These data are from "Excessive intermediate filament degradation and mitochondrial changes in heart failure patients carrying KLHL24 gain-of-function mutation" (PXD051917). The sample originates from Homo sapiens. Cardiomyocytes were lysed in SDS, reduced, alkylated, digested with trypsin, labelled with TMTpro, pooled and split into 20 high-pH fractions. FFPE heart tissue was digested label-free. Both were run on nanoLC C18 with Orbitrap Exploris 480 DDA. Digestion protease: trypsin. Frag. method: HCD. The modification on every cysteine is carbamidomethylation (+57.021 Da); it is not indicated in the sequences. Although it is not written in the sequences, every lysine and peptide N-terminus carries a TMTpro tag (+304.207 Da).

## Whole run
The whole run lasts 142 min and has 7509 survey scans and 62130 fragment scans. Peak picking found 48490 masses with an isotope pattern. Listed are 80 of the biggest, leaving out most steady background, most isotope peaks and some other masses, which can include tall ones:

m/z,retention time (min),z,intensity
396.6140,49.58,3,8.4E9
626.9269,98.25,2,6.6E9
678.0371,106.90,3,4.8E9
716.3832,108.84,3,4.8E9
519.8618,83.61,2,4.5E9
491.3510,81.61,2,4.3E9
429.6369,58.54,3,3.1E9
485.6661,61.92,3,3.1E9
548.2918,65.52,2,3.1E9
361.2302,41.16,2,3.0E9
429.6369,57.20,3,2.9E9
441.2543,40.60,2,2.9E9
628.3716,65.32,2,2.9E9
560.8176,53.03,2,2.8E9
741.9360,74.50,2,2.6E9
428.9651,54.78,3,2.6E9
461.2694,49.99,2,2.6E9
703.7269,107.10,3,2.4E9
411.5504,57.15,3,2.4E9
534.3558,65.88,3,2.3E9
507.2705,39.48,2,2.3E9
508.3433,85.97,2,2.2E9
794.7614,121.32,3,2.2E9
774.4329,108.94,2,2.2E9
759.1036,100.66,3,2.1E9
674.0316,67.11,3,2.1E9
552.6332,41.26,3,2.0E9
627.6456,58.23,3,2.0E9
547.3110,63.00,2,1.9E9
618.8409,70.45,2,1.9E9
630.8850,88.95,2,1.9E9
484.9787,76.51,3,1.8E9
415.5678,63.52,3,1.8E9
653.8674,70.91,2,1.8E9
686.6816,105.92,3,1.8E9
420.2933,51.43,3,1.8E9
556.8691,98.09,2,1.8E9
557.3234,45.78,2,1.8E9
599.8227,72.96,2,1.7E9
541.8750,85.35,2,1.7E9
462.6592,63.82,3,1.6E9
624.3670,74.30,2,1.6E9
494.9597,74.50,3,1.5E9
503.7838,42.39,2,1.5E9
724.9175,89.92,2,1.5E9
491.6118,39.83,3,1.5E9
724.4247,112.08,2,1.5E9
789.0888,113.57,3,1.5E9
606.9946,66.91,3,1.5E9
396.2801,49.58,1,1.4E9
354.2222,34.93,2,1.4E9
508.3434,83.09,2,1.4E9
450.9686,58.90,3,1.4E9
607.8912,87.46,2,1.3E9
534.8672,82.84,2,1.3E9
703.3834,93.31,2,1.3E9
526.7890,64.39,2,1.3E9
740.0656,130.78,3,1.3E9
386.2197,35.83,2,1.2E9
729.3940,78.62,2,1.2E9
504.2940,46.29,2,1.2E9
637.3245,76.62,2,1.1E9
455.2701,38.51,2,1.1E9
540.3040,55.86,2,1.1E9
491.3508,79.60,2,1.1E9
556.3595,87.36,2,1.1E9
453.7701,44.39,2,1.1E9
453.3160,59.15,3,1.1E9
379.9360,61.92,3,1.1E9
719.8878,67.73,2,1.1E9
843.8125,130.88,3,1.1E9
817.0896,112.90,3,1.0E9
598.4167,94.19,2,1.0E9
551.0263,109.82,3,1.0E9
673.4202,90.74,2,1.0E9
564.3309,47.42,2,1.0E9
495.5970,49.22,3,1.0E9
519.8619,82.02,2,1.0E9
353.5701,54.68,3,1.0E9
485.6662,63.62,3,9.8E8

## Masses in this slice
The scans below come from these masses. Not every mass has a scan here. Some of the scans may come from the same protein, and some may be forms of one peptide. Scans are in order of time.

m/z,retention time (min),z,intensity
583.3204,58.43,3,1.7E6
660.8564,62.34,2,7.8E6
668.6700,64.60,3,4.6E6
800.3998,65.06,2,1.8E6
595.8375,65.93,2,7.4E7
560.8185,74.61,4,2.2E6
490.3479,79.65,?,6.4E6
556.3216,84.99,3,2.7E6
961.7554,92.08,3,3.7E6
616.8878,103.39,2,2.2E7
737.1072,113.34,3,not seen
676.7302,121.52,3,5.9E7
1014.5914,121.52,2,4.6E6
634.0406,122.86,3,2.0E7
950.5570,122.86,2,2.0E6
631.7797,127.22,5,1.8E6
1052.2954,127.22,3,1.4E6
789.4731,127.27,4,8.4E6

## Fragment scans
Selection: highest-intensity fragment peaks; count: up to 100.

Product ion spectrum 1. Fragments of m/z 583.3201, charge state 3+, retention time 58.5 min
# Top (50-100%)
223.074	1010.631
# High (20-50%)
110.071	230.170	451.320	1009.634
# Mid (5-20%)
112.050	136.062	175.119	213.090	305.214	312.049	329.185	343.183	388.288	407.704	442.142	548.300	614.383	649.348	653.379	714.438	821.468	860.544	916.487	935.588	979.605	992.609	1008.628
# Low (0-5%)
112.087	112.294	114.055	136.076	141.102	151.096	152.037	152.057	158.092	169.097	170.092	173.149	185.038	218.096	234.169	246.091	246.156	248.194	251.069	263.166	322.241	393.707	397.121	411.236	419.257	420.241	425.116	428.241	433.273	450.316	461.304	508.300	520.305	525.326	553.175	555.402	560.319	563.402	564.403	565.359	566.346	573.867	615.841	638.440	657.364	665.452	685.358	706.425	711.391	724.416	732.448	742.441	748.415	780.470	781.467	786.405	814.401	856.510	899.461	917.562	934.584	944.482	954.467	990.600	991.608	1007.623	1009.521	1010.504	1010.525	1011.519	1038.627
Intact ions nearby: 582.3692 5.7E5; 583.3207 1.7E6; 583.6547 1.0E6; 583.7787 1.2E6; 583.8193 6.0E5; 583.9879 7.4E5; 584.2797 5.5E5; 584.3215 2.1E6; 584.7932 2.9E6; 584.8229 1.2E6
Suggested sequence: NEHELPASDK (confident, 99%)
Peaks accounted for:
H immonium: 110.071
whole tag: 305.214
b(3)^2: 343.183
b(4)^2: 407.704
y(5)^2: 411.236
b(1): 419.257
y(1): 451.320
a(2): 520.305
b(2): 548.300
y(2): 566.346
y(3): 653.379
a(3): 657.364
b(3): 685.358
y(4): 724.416
a(4): 786.405
b(4): 814.401
y(5): 821.468

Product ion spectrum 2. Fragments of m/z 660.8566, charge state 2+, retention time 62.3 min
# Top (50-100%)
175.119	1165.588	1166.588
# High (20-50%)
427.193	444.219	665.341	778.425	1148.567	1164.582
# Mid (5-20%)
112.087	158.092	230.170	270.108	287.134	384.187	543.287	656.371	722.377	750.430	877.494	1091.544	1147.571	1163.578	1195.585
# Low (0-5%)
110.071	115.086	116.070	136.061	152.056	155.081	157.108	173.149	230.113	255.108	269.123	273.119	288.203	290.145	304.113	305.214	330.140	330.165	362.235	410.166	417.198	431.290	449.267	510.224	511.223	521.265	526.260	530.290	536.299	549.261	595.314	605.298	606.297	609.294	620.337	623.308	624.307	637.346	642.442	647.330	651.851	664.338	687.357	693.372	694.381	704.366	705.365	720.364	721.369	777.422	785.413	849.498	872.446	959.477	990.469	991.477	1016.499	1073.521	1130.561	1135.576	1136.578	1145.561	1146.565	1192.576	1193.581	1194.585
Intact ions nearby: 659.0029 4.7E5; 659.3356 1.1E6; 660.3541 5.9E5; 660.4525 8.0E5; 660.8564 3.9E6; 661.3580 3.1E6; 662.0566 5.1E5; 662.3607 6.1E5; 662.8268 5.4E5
Suggested sequence: GSSELVPGDR (confident, 99%)
Peaks accounted for:
R-17 immonium: 112.087
y(1)-18: 157.108
y(1)-17: 158.092
y(1): 175.119
int PGD: 270.108
y(2)-17: 273.119
y(2): 290.145
int SSE: 304.113
whole tag: 305.214
y(3)-17: 330.140
int SEL: 330.165
b(1): 362.235
int SSEL: 417.198
y(4)-17: 427.193
y(4): 444.219
b(2): 449.267
y(5)-17: 526.260
b(3): 536.299
y(5): 543.287
a(4): 637.346
b(4)-18: 647.330
precursor-18^2: 651.851
y(6): 656.371
b(4): 665.341
a(5): 750.430
b(5): 778.425
y(7): 785.413
a(6): 849.498
y(8): 872.446
b(6): 877.494
y(9): 959.477

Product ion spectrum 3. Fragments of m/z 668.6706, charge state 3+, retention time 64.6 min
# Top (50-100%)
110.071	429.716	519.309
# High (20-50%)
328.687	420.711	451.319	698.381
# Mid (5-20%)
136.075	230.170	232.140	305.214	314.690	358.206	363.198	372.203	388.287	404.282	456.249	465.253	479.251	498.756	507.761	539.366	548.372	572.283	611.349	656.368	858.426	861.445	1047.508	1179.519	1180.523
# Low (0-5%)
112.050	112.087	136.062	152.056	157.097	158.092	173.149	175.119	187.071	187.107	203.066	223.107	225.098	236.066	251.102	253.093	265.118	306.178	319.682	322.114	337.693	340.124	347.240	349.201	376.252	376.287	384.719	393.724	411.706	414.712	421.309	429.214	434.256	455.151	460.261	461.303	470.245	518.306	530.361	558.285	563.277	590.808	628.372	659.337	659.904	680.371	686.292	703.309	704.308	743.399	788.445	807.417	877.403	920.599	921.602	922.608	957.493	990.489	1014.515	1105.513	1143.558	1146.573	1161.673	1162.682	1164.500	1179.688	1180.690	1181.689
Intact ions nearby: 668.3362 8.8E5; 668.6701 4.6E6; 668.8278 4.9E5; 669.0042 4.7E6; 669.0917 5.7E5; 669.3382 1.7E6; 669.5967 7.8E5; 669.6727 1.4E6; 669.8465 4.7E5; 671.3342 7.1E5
Suggested sequence: VDHSDVGEYSCK (confident, 99%)
Peaks accounted for:
H immonium: 110.071
Y immonium: 136.075
int VG: 157.097
int GE: 187.071
int SD: 203.066
int YS-28: 223.107
int HS: 225.098
int YS: 251.102
int DH: 253.093
whole tag: 305.214
y(2)^2: 306.178
b(3)-18^2: 319.682
int DHS-18: 322.114
b(3)^2: 328.687
int DHS: 340.124
b(4)-18^2: 363.198
b(4)^2: 372.203
a(1): 376.287
b(1): 404.282
b(5)-18^2: 420.711
b(5)^2: 429.716
y(1): 451.319
int DHSD: 455.151
b(6)-18^2: 470.245
b(6)^2: 479.251
b(7)-18^2: 498.756
b(7)^2: 507.761
b(2): 519.309
b(8)-18^2: 563.277
b(8)^2: 572.283
y(2): 611.349
a(3): 628.372
b(3): 656.368
y(3)-18: 680.371
y(3): 698.381
b(4): 743.399
b(5): 858.426
y(4): 861.445
b(6): 957.493
y(5): 990.489
b(7): 1014.515
y(6): 1047.508
b(8): 1143.558
y(7): 1146.573

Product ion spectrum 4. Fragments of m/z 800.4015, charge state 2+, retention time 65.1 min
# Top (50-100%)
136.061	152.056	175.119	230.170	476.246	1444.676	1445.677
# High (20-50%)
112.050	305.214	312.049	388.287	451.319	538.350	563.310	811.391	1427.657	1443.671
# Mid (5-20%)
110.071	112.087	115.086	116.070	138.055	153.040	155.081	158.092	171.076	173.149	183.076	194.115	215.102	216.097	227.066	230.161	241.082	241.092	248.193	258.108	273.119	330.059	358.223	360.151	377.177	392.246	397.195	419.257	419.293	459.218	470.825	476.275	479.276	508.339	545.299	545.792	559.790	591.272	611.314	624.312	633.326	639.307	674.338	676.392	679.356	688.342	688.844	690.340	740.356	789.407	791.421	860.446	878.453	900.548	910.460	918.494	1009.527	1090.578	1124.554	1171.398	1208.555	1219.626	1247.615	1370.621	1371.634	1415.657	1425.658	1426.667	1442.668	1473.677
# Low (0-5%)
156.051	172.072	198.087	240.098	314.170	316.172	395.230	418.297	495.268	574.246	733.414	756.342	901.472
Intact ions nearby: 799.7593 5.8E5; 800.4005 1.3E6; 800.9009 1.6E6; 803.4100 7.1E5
Suggested sequence: SSCTAVVDVSDR (confident, 99%)
Peaks accounted for:
R-17 immonium: 112.087
y(1)-17: 158.092
y(1): 175.119
y(2)-17: 273.119
whole tag: 305.214
int VVD: 314.170
y(3)-17: 360.151
y(3): 377.177
b(1): 392.246
y(4)-17: 459.218
y(4): 476.246
b(2): 479.276
y(5)-17: 574.246
y(5): 591.272
a(3): 611.314
b(3): 639.307
y(6): 690.340
b(4): 740.356
y(7): 789.407
b(5): 811.391
y(8): 860.446
b(6): 910.460
b(7): 1009.527
b(8): 1124.554
y(11): 1208.555

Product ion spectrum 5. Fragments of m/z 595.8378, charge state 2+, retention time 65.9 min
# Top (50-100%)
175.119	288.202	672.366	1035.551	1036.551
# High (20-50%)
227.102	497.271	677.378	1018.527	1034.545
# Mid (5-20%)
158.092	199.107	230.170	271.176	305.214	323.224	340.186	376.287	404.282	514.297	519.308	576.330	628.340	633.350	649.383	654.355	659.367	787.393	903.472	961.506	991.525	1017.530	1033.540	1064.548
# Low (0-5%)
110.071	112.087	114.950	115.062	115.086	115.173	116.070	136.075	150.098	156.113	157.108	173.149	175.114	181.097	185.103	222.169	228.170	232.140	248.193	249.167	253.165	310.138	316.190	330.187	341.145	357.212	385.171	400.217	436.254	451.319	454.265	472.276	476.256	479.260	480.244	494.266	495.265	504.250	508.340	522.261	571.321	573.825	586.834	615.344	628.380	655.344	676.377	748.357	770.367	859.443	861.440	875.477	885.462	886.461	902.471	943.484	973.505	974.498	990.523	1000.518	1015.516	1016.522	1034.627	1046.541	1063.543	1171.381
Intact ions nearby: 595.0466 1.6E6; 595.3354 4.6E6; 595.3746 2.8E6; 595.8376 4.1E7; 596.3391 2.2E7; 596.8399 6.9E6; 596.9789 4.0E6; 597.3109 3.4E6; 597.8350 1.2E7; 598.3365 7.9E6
Suggested sequence: VDGTPEIR (confident, 99%)
Peaks accounted for:
R-17 immonium: 112.087
y(1)-18: 157.108
y(1)-17: 158.092
y(1): 175.119
int TP-18: 181.097
int TP: 199.107
int PE: 227.102
y(2)-17: 271.176
y(2): 288.202
whole tag: 305.214
int PEI: 340.186
a(1): 376.287
int GTPE: 385.171
y(3)-17: 400.217
b(1): 404.282
y(4)-17: 497.271
y(4): 514.297
b(2): 519.308
b(3): 576.330
precursor-18^2: 586.834
y(5): 615.344
a(4): 649.383
y(6)-18: 654.355
y(6)-17: 655.344
b(4)-18: 659.367
y(6): 672.366
b(4): 677.378
y(7)-17: 770.367
y(7): 787.393
a(6): 875.477
b(6)-18: 885.462
b(6)-18 iso1: 886.461
b(6): 903.472

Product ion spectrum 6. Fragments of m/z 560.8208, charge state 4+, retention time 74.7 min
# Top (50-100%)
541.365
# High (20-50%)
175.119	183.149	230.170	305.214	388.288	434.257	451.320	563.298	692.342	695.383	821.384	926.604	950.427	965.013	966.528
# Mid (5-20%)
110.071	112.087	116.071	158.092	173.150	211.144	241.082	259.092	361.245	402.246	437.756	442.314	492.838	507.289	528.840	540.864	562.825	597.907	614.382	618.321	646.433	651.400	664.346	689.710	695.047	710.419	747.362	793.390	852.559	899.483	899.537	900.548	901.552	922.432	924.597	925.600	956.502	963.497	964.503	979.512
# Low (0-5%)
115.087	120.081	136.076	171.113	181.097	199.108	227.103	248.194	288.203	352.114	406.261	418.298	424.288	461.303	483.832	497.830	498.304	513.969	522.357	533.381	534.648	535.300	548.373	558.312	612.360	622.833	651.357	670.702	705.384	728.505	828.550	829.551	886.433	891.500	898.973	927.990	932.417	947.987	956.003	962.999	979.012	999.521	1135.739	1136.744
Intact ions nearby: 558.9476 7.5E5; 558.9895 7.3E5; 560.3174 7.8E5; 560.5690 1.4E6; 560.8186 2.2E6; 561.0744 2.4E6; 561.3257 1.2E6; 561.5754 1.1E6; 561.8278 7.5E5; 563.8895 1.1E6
Suggested sequence: EKEEVIRESENIR as its M+1 isotope (fairly confident, 90%)
Peaks accounted for:
R-17 immonium: 112.087
y(1)-17: 158.092
y(1): 175.119
y(2): 288.203
whole tag: 305.214
y(3): 402.246
a(1): 406.261
b(1): 434.257
b(3)^2: 498.304
y(9)^2: 558.312
b(4)^2: 562.825
b(5)^2: 612.360
y(5): 618.321
y(10)^2: 622.833
b(11)^3: 651.357
y(6): 747.362
y(7)-17: 886.433
y(8)-17: 999.521

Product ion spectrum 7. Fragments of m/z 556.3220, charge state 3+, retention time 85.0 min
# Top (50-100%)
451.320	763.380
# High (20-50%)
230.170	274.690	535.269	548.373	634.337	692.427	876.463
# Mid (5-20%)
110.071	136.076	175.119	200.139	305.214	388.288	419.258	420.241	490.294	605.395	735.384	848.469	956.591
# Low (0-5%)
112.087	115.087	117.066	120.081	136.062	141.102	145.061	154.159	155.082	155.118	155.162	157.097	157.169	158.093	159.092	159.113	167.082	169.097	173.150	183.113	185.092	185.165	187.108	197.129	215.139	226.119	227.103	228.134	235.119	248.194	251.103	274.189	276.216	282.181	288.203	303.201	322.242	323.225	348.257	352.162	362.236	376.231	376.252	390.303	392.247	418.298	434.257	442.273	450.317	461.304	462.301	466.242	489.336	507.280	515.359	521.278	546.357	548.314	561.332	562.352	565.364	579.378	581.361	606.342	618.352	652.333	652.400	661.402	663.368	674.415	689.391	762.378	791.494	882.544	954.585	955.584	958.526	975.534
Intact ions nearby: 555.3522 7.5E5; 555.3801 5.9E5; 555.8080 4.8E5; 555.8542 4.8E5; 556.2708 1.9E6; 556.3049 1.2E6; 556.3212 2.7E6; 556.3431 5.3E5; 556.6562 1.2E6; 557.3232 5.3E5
Suggested sequence: DDVELVSGPK (confident, 99%)
Peaks accounted for:
int SG-28: 117.066
int SG: 145.061
int GP: 155.082
int VS-28: 159.113
int VS-18: 169.097
int VS: 187.108
y(2)^2: 274.690
y(3)^2: 303.201
whole tag: 305.214
a(1): 392.247
b(1): 420.241
y(1): 451.320
b(2): 535.269
y(2): 548.373
y(3): 605.395
a(3): 606.342
b(3): 634.337
y(4)-18: 674.415
y(4): 692.427
a(4): 735.384
b(4): 763.380
y(5): 791.494
a(5): 848.469
b(5): 876.463
b(6): 975.534

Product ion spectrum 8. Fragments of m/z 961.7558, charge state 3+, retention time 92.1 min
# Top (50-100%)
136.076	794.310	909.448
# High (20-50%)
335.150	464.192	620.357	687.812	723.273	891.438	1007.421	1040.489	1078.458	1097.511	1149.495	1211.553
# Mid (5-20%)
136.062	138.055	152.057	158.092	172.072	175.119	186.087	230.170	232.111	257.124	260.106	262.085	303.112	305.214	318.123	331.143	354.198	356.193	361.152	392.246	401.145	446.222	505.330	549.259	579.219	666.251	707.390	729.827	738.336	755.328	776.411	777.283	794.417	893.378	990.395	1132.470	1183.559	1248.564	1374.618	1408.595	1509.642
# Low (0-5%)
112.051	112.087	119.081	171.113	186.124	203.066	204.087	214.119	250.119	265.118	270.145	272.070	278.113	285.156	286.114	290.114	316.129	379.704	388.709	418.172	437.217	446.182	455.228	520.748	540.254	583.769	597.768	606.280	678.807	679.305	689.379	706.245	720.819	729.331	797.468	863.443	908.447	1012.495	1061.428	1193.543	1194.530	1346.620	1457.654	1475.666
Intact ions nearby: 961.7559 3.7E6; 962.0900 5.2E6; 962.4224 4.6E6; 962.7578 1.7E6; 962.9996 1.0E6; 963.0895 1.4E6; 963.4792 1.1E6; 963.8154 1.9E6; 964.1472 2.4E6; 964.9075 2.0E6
Suggested sequence: SLDSSDMGNYTCVAANVAGSDECR (confident, 99%)
Peaks accounted for:
R-17 immonium: 112.087
Y immonium: 136.076
y(1)-17: 158.092
int VA: 171.113
int GN: 172.072
y(1): 175.119
int AN: 186.087
int NV-28: 186.124
int DS: 203.066
int NV: 214.119
int CV-28: 232.111
int NY-28: 250.119
int AAN: 257.124
int CV: 260.106
int TC: 262.085
int YT: 265.118
int NY: 278.113
int ANV: 285.156
y(4)^2: 290.114
int MGN: 303.112
whole tag: 305.214
y(2)-17: 318.123
int CVA: 331.143
y(2): 335.150
int VAAN: 356.193
int TCV: 361.152
b(1): 392.246
y(3)-18: 446.182
y(3): 464.192
b(2): 505.330
y(4): 579.219
b(3): 620.357
y(5): 666.251
b(4)-18: 689.379
y(6)-17: 706.245
b(4): 707.390
y(6): 723.273
y(14)^2: 755.328
b(5)-18: 776.411
y(7)-17: 777.283
y(7): 794.310
b(5): 794.417
b(6)-18: 891.438
y(8): 893.378
b(6): 909.448
y(9)-17: 990.395
y(9): 1007.421
a(7): 1012.495
b(7): 1040.489
y(10)-17: 1061.428
y(10): 1078.458
b(8): 1097.511
y(11): 1149.495
a(9): 1183.559
b(9)-18: 1193.543
b(9)-17: 1194.530
b(9): 1211.553
y(12): 1248.564
a(10): 1346.620
b(10): 1374.618
y(13): 1408.595
b(11)-18: 1457.654
b(11): 1475.666
y(14): 1509.642

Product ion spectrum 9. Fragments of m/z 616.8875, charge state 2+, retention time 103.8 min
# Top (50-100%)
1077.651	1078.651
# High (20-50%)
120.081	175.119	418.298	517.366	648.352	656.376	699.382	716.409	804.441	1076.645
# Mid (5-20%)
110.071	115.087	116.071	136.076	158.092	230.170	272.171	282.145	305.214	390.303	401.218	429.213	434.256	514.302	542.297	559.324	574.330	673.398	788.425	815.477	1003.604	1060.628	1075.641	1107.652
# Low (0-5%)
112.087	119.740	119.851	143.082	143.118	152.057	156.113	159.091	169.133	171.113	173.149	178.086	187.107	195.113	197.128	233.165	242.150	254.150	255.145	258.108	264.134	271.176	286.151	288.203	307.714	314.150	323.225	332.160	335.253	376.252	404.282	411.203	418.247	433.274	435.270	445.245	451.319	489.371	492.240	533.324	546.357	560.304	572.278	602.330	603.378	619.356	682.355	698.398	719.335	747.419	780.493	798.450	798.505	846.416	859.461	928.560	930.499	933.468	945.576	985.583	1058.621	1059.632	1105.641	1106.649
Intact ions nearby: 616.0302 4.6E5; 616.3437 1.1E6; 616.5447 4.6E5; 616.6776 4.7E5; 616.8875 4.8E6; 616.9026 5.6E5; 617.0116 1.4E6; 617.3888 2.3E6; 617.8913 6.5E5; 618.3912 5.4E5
Suggested sequence: IVPPSFIR (confident, 99%)
Peaks accounted for:
R-17 immonium: 112.087
F immonium: 120.081
y(1)-17: 158.092
y(1): 175.119
int PPS-18: 264.134
y(2)-17: 271.176
int PPS: 282.145
y(2): 288.203
whole tag: 305.214
int PSF-18: 314.150
int PSF: 332.160
a(1): 390.303
y(3)-17: 418.247
b(1): 418.298
int PPSF: 429.213
y(3): 435.270
int PSFI: 445.245
a(2): 489.371
b(2): 517.366
int PPSFI: 542.297
y(5)-17: 602.330
y(5): 619.356
y(6)-18: 698.398
y(6)-17: 699.382
y(6): 716.409
b(5)-18: 780.493
y(7)-17: 798.450
b(5): 798.505
y(7): 815.477
b(6): 945.576
Looks chimeric with: EVDVGLAADVGTLQR/3 at m/z 616.34, with b(2) 533.324, y(5) 574.330, b(3) 648.352, y(6) 673.398, b(4) 747.419, y(7) 788.425, b(5) 804.441, y(8) 859.461, y(9) 930.499

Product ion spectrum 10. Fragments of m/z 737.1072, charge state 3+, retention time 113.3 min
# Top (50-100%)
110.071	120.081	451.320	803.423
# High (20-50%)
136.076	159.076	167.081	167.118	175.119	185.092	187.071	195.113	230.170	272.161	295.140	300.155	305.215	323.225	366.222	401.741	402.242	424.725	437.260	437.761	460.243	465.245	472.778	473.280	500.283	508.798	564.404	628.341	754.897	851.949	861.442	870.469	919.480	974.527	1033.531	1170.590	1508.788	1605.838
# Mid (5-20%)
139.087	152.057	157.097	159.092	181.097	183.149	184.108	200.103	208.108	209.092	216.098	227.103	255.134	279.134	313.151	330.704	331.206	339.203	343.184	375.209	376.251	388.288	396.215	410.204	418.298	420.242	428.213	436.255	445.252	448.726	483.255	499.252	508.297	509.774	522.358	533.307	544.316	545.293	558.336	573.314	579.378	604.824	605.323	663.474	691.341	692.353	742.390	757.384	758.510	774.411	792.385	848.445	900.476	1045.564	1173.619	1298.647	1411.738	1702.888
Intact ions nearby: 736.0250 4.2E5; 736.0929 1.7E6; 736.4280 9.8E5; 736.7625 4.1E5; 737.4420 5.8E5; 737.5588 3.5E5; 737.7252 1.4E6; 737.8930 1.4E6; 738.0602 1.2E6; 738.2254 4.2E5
Suggested sequence: ADNSVGAVASSAVLVIK (fairly confident, 90%)
Peaks accounted for:
whole tag: 305.215
b(1): 376.251
y(1): 451.320
y(2): 564.404
b(3): 605.323
y(3): 663.474
b(4): 692.353
b(6): 848.445
b(7): 919.480

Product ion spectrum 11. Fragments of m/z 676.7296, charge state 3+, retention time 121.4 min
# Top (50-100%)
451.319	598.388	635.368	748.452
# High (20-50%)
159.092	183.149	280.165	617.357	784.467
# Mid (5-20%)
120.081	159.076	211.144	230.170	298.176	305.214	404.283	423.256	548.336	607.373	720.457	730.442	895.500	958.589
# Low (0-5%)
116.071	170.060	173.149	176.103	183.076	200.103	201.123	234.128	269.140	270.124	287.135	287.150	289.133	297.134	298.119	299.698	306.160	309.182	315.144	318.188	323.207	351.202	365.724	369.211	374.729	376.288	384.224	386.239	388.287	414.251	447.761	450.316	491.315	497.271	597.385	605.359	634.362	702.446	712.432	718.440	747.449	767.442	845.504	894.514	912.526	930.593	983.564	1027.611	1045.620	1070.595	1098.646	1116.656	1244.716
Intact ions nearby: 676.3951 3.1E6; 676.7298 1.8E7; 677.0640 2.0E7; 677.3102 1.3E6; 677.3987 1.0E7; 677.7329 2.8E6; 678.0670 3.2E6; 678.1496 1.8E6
Suggested sequence: VSGSLPISAQWFK (confident, 99%)
Peaks accounted for:
F immonium: 120.081
int SA: 159.076
W immonium: 159.092
int LP-28: 183.149
int AQ: 200.103
int SL: 201.123
int LP: 211.144
int SLP-18: 280.165
int SAQ: 287.135
int QW-28: 287.150
int SLP: 298.176
y(2)^2: 299.698
whole tag: 305.214
int QW: 315.144
int PISA: 369.211
a(1): 376.288
y(3)-17^2: 384.224
b(1): 404.283
y(1): 451.319
b(2): 491.315
int PISAQ: 497.271
b(3): 548.336
y(2): 598.388
a(4): 607.373
b(4)-18: 617.357
b(4): 635.368
a(5): 720.457
b(5)-18: 730.442
b(5): 748.452
y(3)-17: 767.442
y(3): 784.467
b(6): 845.504
y(4)-18: 894.514
y(4)-17: 895.500
y(4): 912.526
a(7): 930.593
b(7): 958.589
y(5): 983.564
b(8)-18: 1027.611
b(8): 1045.620
y(6): 1070.595
b(9)-18: 1098.646
b(9): 1116.656
b(10): 1244.716

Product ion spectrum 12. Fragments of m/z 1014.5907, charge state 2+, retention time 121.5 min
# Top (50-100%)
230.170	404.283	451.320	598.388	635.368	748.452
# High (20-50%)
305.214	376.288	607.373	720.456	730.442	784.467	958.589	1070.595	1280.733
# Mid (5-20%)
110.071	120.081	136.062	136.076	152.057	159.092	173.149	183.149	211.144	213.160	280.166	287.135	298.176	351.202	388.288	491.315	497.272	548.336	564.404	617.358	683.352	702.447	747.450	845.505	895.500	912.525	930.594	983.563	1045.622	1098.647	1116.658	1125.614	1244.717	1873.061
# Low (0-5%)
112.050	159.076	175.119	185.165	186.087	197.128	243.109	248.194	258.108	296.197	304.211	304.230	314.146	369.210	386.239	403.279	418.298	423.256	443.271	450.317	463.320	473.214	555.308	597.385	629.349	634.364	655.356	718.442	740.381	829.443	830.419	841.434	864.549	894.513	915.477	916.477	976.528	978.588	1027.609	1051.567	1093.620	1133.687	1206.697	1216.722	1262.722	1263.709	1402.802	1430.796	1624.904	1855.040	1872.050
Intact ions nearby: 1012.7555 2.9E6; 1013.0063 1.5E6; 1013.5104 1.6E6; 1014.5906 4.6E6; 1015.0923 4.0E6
Same neutral mass as scan 11, in a different charge state and at about the same time. Shared peaks include that scan's b(9), b(10), y(1), y(2), y(3), y(4), y(5) and y(6).
Suggested sequence: VSGSLPISAQWFK (confident, 99%)
Peaks accounted for:
F immonium: 120.081
int SA: 159.076
W immonium: 159.092
int LP-28: 183.149
int LP: 211.144
int SLP-18: 280.166
int SAQ: 287.135
int SLP: 298.176
whole tag: 305.214
int PISA: 369.210
a(1): 376.288
b(1): 404.283
y(1): 451.320
a(2): 463.320
int SAQW: 473.214
b(2): 491.315
int PISAQ: 497.272
b(3): 548.336
y(2): 598.388
a(4): 607.373
b(4)-18: 617.358
b(4): 635.368
int PISAQW: 683.352
a(5): 720.456
b(5)-18: 730.442
b(5): 748.452
y(3): 784.467
b(6): 845.505
y(4)-18: 894.513
y(4)-17: 895.500
y(4): 912.525
a(7): 930.594
b(7): 958.589
y(5): 983.563
b(8)-18: 1027.609
b(8): 1045.622
y(6): 1070.595
b(9)-18: 1098.647
b(9): 1116.658
a(10): 1216.722
b(10): 1244.717
y(8)-18: 1262.722
y(8)-17: 1263.709
y(8): 1280.733
a(11): 1402.802
b(11): 1430.796
y(12): 1624.904

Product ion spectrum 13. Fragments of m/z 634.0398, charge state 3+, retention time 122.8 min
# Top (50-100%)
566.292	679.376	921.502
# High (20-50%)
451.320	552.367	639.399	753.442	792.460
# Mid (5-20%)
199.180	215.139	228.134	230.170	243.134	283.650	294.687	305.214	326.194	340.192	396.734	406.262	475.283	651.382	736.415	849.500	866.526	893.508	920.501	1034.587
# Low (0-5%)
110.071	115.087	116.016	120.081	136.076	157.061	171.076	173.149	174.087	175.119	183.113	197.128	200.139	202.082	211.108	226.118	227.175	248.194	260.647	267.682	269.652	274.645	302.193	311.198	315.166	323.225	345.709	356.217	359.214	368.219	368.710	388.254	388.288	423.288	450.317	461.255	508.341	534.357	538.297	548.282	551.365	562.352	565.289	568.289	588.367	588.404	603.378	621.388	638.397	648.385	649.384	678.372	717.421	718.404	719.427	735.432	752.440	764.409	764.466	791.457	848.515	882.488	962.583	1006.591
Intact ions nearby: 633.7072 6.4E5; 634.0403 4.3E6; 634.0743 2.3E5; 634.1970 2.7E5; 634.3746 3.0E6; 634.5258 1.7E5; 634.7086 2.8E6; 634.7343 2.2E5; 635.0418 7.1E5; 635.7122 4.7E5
Suggested sequence: TCILEILNSTK (confident, 99%)
Peaks accounted for:
int NS-28: 174.087
int IL-28: 199.180
int LN-28: 200.139
int NS: 202.082
int LE-28: 215.139
int IL: 227.175
int LN: 228.134
int LE: 243.134
y(2)-18^2: 267.682
whole tag: 305.214
y(3)-18^2: 311.198
int LNS: 315.166
int ILE: 356.217
y(4)-18^2: 368.219
y(4)-17^2: 368.710
b(1): 406.262
y(1): 451.320
y(2)-18: 534.357
a(2): 538.297
b(2)-18: 548.282
y(2): 552.367
b(2): 566.292
y(3)-18: 621.388
y(3): 639.399
a(3): 651.382
b(3): 679.376
y(4)-18: 735.432
y(4)-17: 736.415
y(4): 753.442
a(4): 764.466
b(4): 792.460
y(5)-18: 848.515
y(5)-17: 849.500
y(5): 866.526
a(5): 893.508
b(5): 921.502
y(6)-17: 962.583
a(6): 1006.591
b(6): 1034.587

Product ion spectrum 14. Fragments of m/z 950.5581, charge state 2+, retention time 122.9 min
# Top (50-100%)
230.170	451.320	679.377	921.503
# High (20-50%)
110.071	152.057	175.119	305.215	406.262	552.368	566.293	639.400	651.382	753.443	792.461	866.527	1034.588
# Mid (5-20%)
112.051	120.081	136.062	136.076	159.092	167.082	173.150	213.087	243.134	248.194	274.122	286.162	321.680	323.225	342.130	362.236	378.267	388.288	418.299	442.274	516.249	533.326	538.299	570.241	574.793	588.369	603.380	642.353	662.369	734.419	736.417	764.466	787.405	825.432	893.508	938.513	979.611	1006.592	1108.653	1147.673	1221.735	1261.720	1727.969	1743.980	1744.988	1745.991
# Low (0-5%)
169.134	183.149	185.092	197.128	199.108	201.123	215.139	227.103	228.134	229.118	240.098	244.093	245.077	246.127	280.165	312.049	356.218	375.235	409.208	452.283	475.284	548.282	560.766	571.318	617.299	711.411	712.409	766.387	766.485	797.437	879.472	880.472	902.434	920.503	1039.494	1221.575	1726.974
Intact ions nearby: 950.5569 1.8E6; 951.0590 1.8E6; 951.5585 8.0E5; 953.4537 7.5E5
The same neutral mass as scan 13, at another charge and at about the same time. Shared peaks include that scan's b(4), b(5), b(6), y(1), y(2), y(3), y(4) and y(5).
Suggested sequence: TCILEILNSTK (confident, 99%)
Peaks accounted for:
int LE-28: 215.139
int LN: 228.134
int LE: 243.134
int CI-28: 246.127
int CI: 274.122
whole tag: 305.215
int ILE: 356.218
a(1): 378.267
b(1): 406.262
y(1): 451.320
int CILE: 516.249
a(2): 538.299
b(2)-18: 548.282
y(2): 552.368
b(2): 566.293
y(3): 639.400
a(3): 651.382
b(3): 679.377
y(4)-17: 736.417
y(4): 753.443
a(4): 764.466
b(4): 792.461
y(5): 866.527
a(5): 893.508
b(5): 921.503
y(6): 979.611
a(6): 1006.592
b(6): 1034.588
y(7): 1108.653
b(7): 1147.673
y(8): 1221.735
b(8): 1261.720

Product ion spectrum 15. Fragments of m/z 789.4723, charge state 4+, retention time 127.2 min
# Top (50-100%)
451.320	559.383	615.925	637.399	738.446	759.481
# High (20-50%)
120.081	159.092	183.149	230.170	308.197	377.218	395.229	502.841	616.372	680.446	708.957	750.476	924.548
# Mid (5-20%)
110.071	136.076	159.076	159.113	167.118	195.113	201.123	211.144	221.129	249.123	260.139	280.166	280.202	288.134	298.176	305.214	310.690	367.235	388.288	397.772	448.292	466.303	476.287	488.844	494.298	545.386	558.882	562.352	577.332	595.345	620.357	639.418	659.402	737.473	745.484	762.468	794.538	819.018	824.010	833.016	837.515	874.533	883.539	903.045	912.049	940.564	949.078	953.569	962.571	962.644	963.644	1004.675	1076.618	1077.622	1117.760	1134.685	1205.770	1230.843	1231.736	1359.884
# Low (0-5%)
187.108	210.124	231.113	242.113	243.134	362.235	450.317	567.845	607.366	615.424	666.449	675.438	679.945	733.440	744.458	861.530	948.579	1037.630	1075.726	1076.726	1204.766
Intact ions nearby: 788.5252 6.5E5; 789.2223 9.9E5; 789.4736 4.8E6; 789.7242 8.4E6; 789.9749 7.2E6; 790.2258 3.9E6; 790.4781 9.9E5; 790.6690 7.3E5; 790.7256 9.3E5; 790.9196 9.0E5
Suggested sequence: GKPLILEGTFTGTPPISVTWK (confident, 99%)
Peaks accounted for:
F immonium: 120.081
int GT: 159.076
W immonium: 159.092
int SV-28: 159.113
int PP-28: 167.118
int PL-28: 183.149
int SV: 187.108
int PP: 195.113
int IS: 201.123
int PL: 211.144
int TF-28: 221.129
int TF-18: 231.113
int LE: 243.134
int TF: 249.123
int TW-28: 260.139
int PIS-18: 280.166
int TW: 288.134
int PIS: 298.176
whole tag: 305.214
int PPI: 308.197
y(2)-17^2: 310.690
b(1): 362.235
int PPIS: 395.229
b(2)^2: 397.772
y(1): 451.320
int PPISV: 494.298
b(4)^2: 502.841
b(5)^2: 559.383
y(7)^2: 567.845
int PPISVT: 595.345
y(8)-18^2: 607.366
b(6)^2: 615.925
y(8)^2: 616.372
y(2): 637.399
b(7)^2: 680.446
b(8)^2: 708.957
y(3): 738.446
b(9)-18^2: 750.476
b(9)^2: 759.481
b(2): 794.538
b(10)-18^2: 824.010
b(10)^2: 833.016
y(4): 837.515
b(11)-18^2: 874.533
b(11)^2: 883.539
b(12)-18^2: 903.045
b(12)^2: 912.049
y(5): 924.548
b(13)-18^2: 953.569
b(13)^2: 962.571
b(4): 1004.675
y(6): 1037.630
b(5): 1117.760
y(7): 1134.685
b(6): 1230.843
y(8): 1231.736
b(7): 1359.884

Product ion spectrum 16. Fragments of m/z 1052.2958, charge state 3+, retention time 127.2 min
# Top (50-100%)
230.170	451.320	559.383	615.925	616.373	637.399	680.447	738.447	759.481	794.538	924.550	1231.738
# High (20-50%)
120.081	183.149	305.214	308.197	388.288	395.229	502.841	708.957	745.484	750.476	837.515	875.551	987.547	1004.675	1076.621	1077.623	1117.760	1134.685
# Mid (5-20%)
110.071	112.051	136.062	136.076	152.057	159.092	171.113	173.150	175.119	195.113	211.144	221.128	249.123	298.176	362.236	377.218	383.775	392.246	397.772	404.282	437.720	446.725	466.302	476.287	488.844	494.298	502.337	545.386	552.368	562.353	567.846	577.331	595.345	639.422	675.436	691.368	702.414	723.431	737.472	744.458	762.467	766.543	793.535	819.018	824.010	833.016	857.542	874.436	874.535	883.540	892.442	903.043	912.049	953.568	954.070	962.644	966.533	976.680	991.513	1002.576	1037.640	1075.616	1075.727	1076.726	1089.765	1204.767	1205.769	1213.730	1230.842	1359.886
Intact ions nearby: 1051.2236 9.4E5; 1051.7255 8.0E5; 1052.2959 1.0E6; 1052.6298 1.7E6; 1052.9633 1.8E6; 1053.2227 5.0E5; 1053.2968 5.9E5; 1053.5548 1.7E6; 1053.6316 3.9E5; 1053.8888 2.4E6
The same neutral mass as scan 15, in a different charge state and at about the same time. Recurring here: that scan's y(3), y(4), y(5), y(6), y(7), y(7)^2, y(8) and y(8)^2.
Suggested sequence: GKPLILEGTFTGTPPISVTWK (confident, 99%)
Peaks accounted for:
F immonium: 120.081
W immonium: 159.092
int PL-28: 183.149
int PP: 195.113
int PL: 211.144
int TF-28: 221.128
int TF: 249.123
int PIS: 298.176
whole tag: 305.214
int PPI: 308.197
b(1): 362.236
int PPIS: 395.229
b(2)^2: 397.772
y(1): 451.320
int PPISV: 494.298
b(4)^2: 502.841
b(5)^2: 559.383
y(7)^2: 567.846
int PPISVT: 595.345
b(6)^2: 615.925
y(8)^2: 616.373
y(2): 637.399
b(7)^2: 680.447
b(8)^2: 708.957
y(3): 738.447
b(9)-18^2: 750.476
b(9)^2: 759.481
a(2): 766.543
b(2): 794.538
b(10)-18^2: 824.010
b(10)^2: 833.016
y(4): 837.515
b(11)-18^2: 874.535
b(11)^2: 883.540
b(12)-18^2: 903.043
b(12)^2: 912.049
y(5): 924.550
b(13)-18^2: 953.568
b(13)-18^2 iso1: 954.070
a(4): 976.680
b(4): 1004.675
y(6): 1037.640
a(5): 1089.765
b(5): 1117.760
y(7): 1134.685
y(8)-18: 1213.730
b(6): 1230.842
y(8): 1231.738
b(7): 1359.886

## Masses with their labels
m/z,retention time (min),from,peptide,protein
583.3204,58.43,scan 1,NEHELPASDK,TTN
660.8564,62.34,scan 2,GSSELVPGDR,TTN
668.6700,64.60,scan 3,VDHSDVGEYSCK,TTN
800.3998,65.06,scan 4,SSCTAVVDVSDR,TTN
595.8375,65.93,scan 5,VDGTPEIR,TTN
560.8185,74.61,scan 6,EKEEVIRESENIR as its M+1 isotope,TTN
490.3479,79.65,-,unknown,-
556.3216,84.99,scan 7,DDVELVSGPK,TTN
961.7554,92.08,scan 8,SLDSSDMGNYTCVAANVAGSDECR,TTN
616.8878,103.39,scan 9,IVPPSFIR,TTN
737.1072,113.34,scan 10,ADNSVGAVASSAVLVIK,TTN
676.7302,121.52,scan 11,VSGSLPISAQWFK,TTN
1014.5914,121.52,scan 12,VSGSLPISAQWFK,TTN
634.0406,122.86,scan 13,TCILEILNSTK,TTN
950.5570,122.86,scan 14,TCILEILNSTK,TTN
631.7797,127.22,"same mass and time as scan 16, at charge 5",GKPLILEGTFTGTPPISVTWK,TTN
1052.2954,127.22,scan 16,GKPLILEGTFTGTPPISVTWK,TTN
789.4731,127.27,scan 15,GKPLILEGTFTGTPPISVTWK,TTN

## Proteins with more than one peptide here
- Scans 1, 2, 3, 4, 5, 6, 7, 8, 9, 10, 11, 12, 13, 14, 15 and 16: 13 peptides of Titin (TTN, Q8WZ42). These scans cover residues 6187-6199, 6293-6302, 6387-6396, 6573-6585, 6712-6723, 6788-6811, 6967-6977, 7665-7672, 7970-7977, 8009-8037, 8738-8747 and 8809-8829 of its 34350 residues.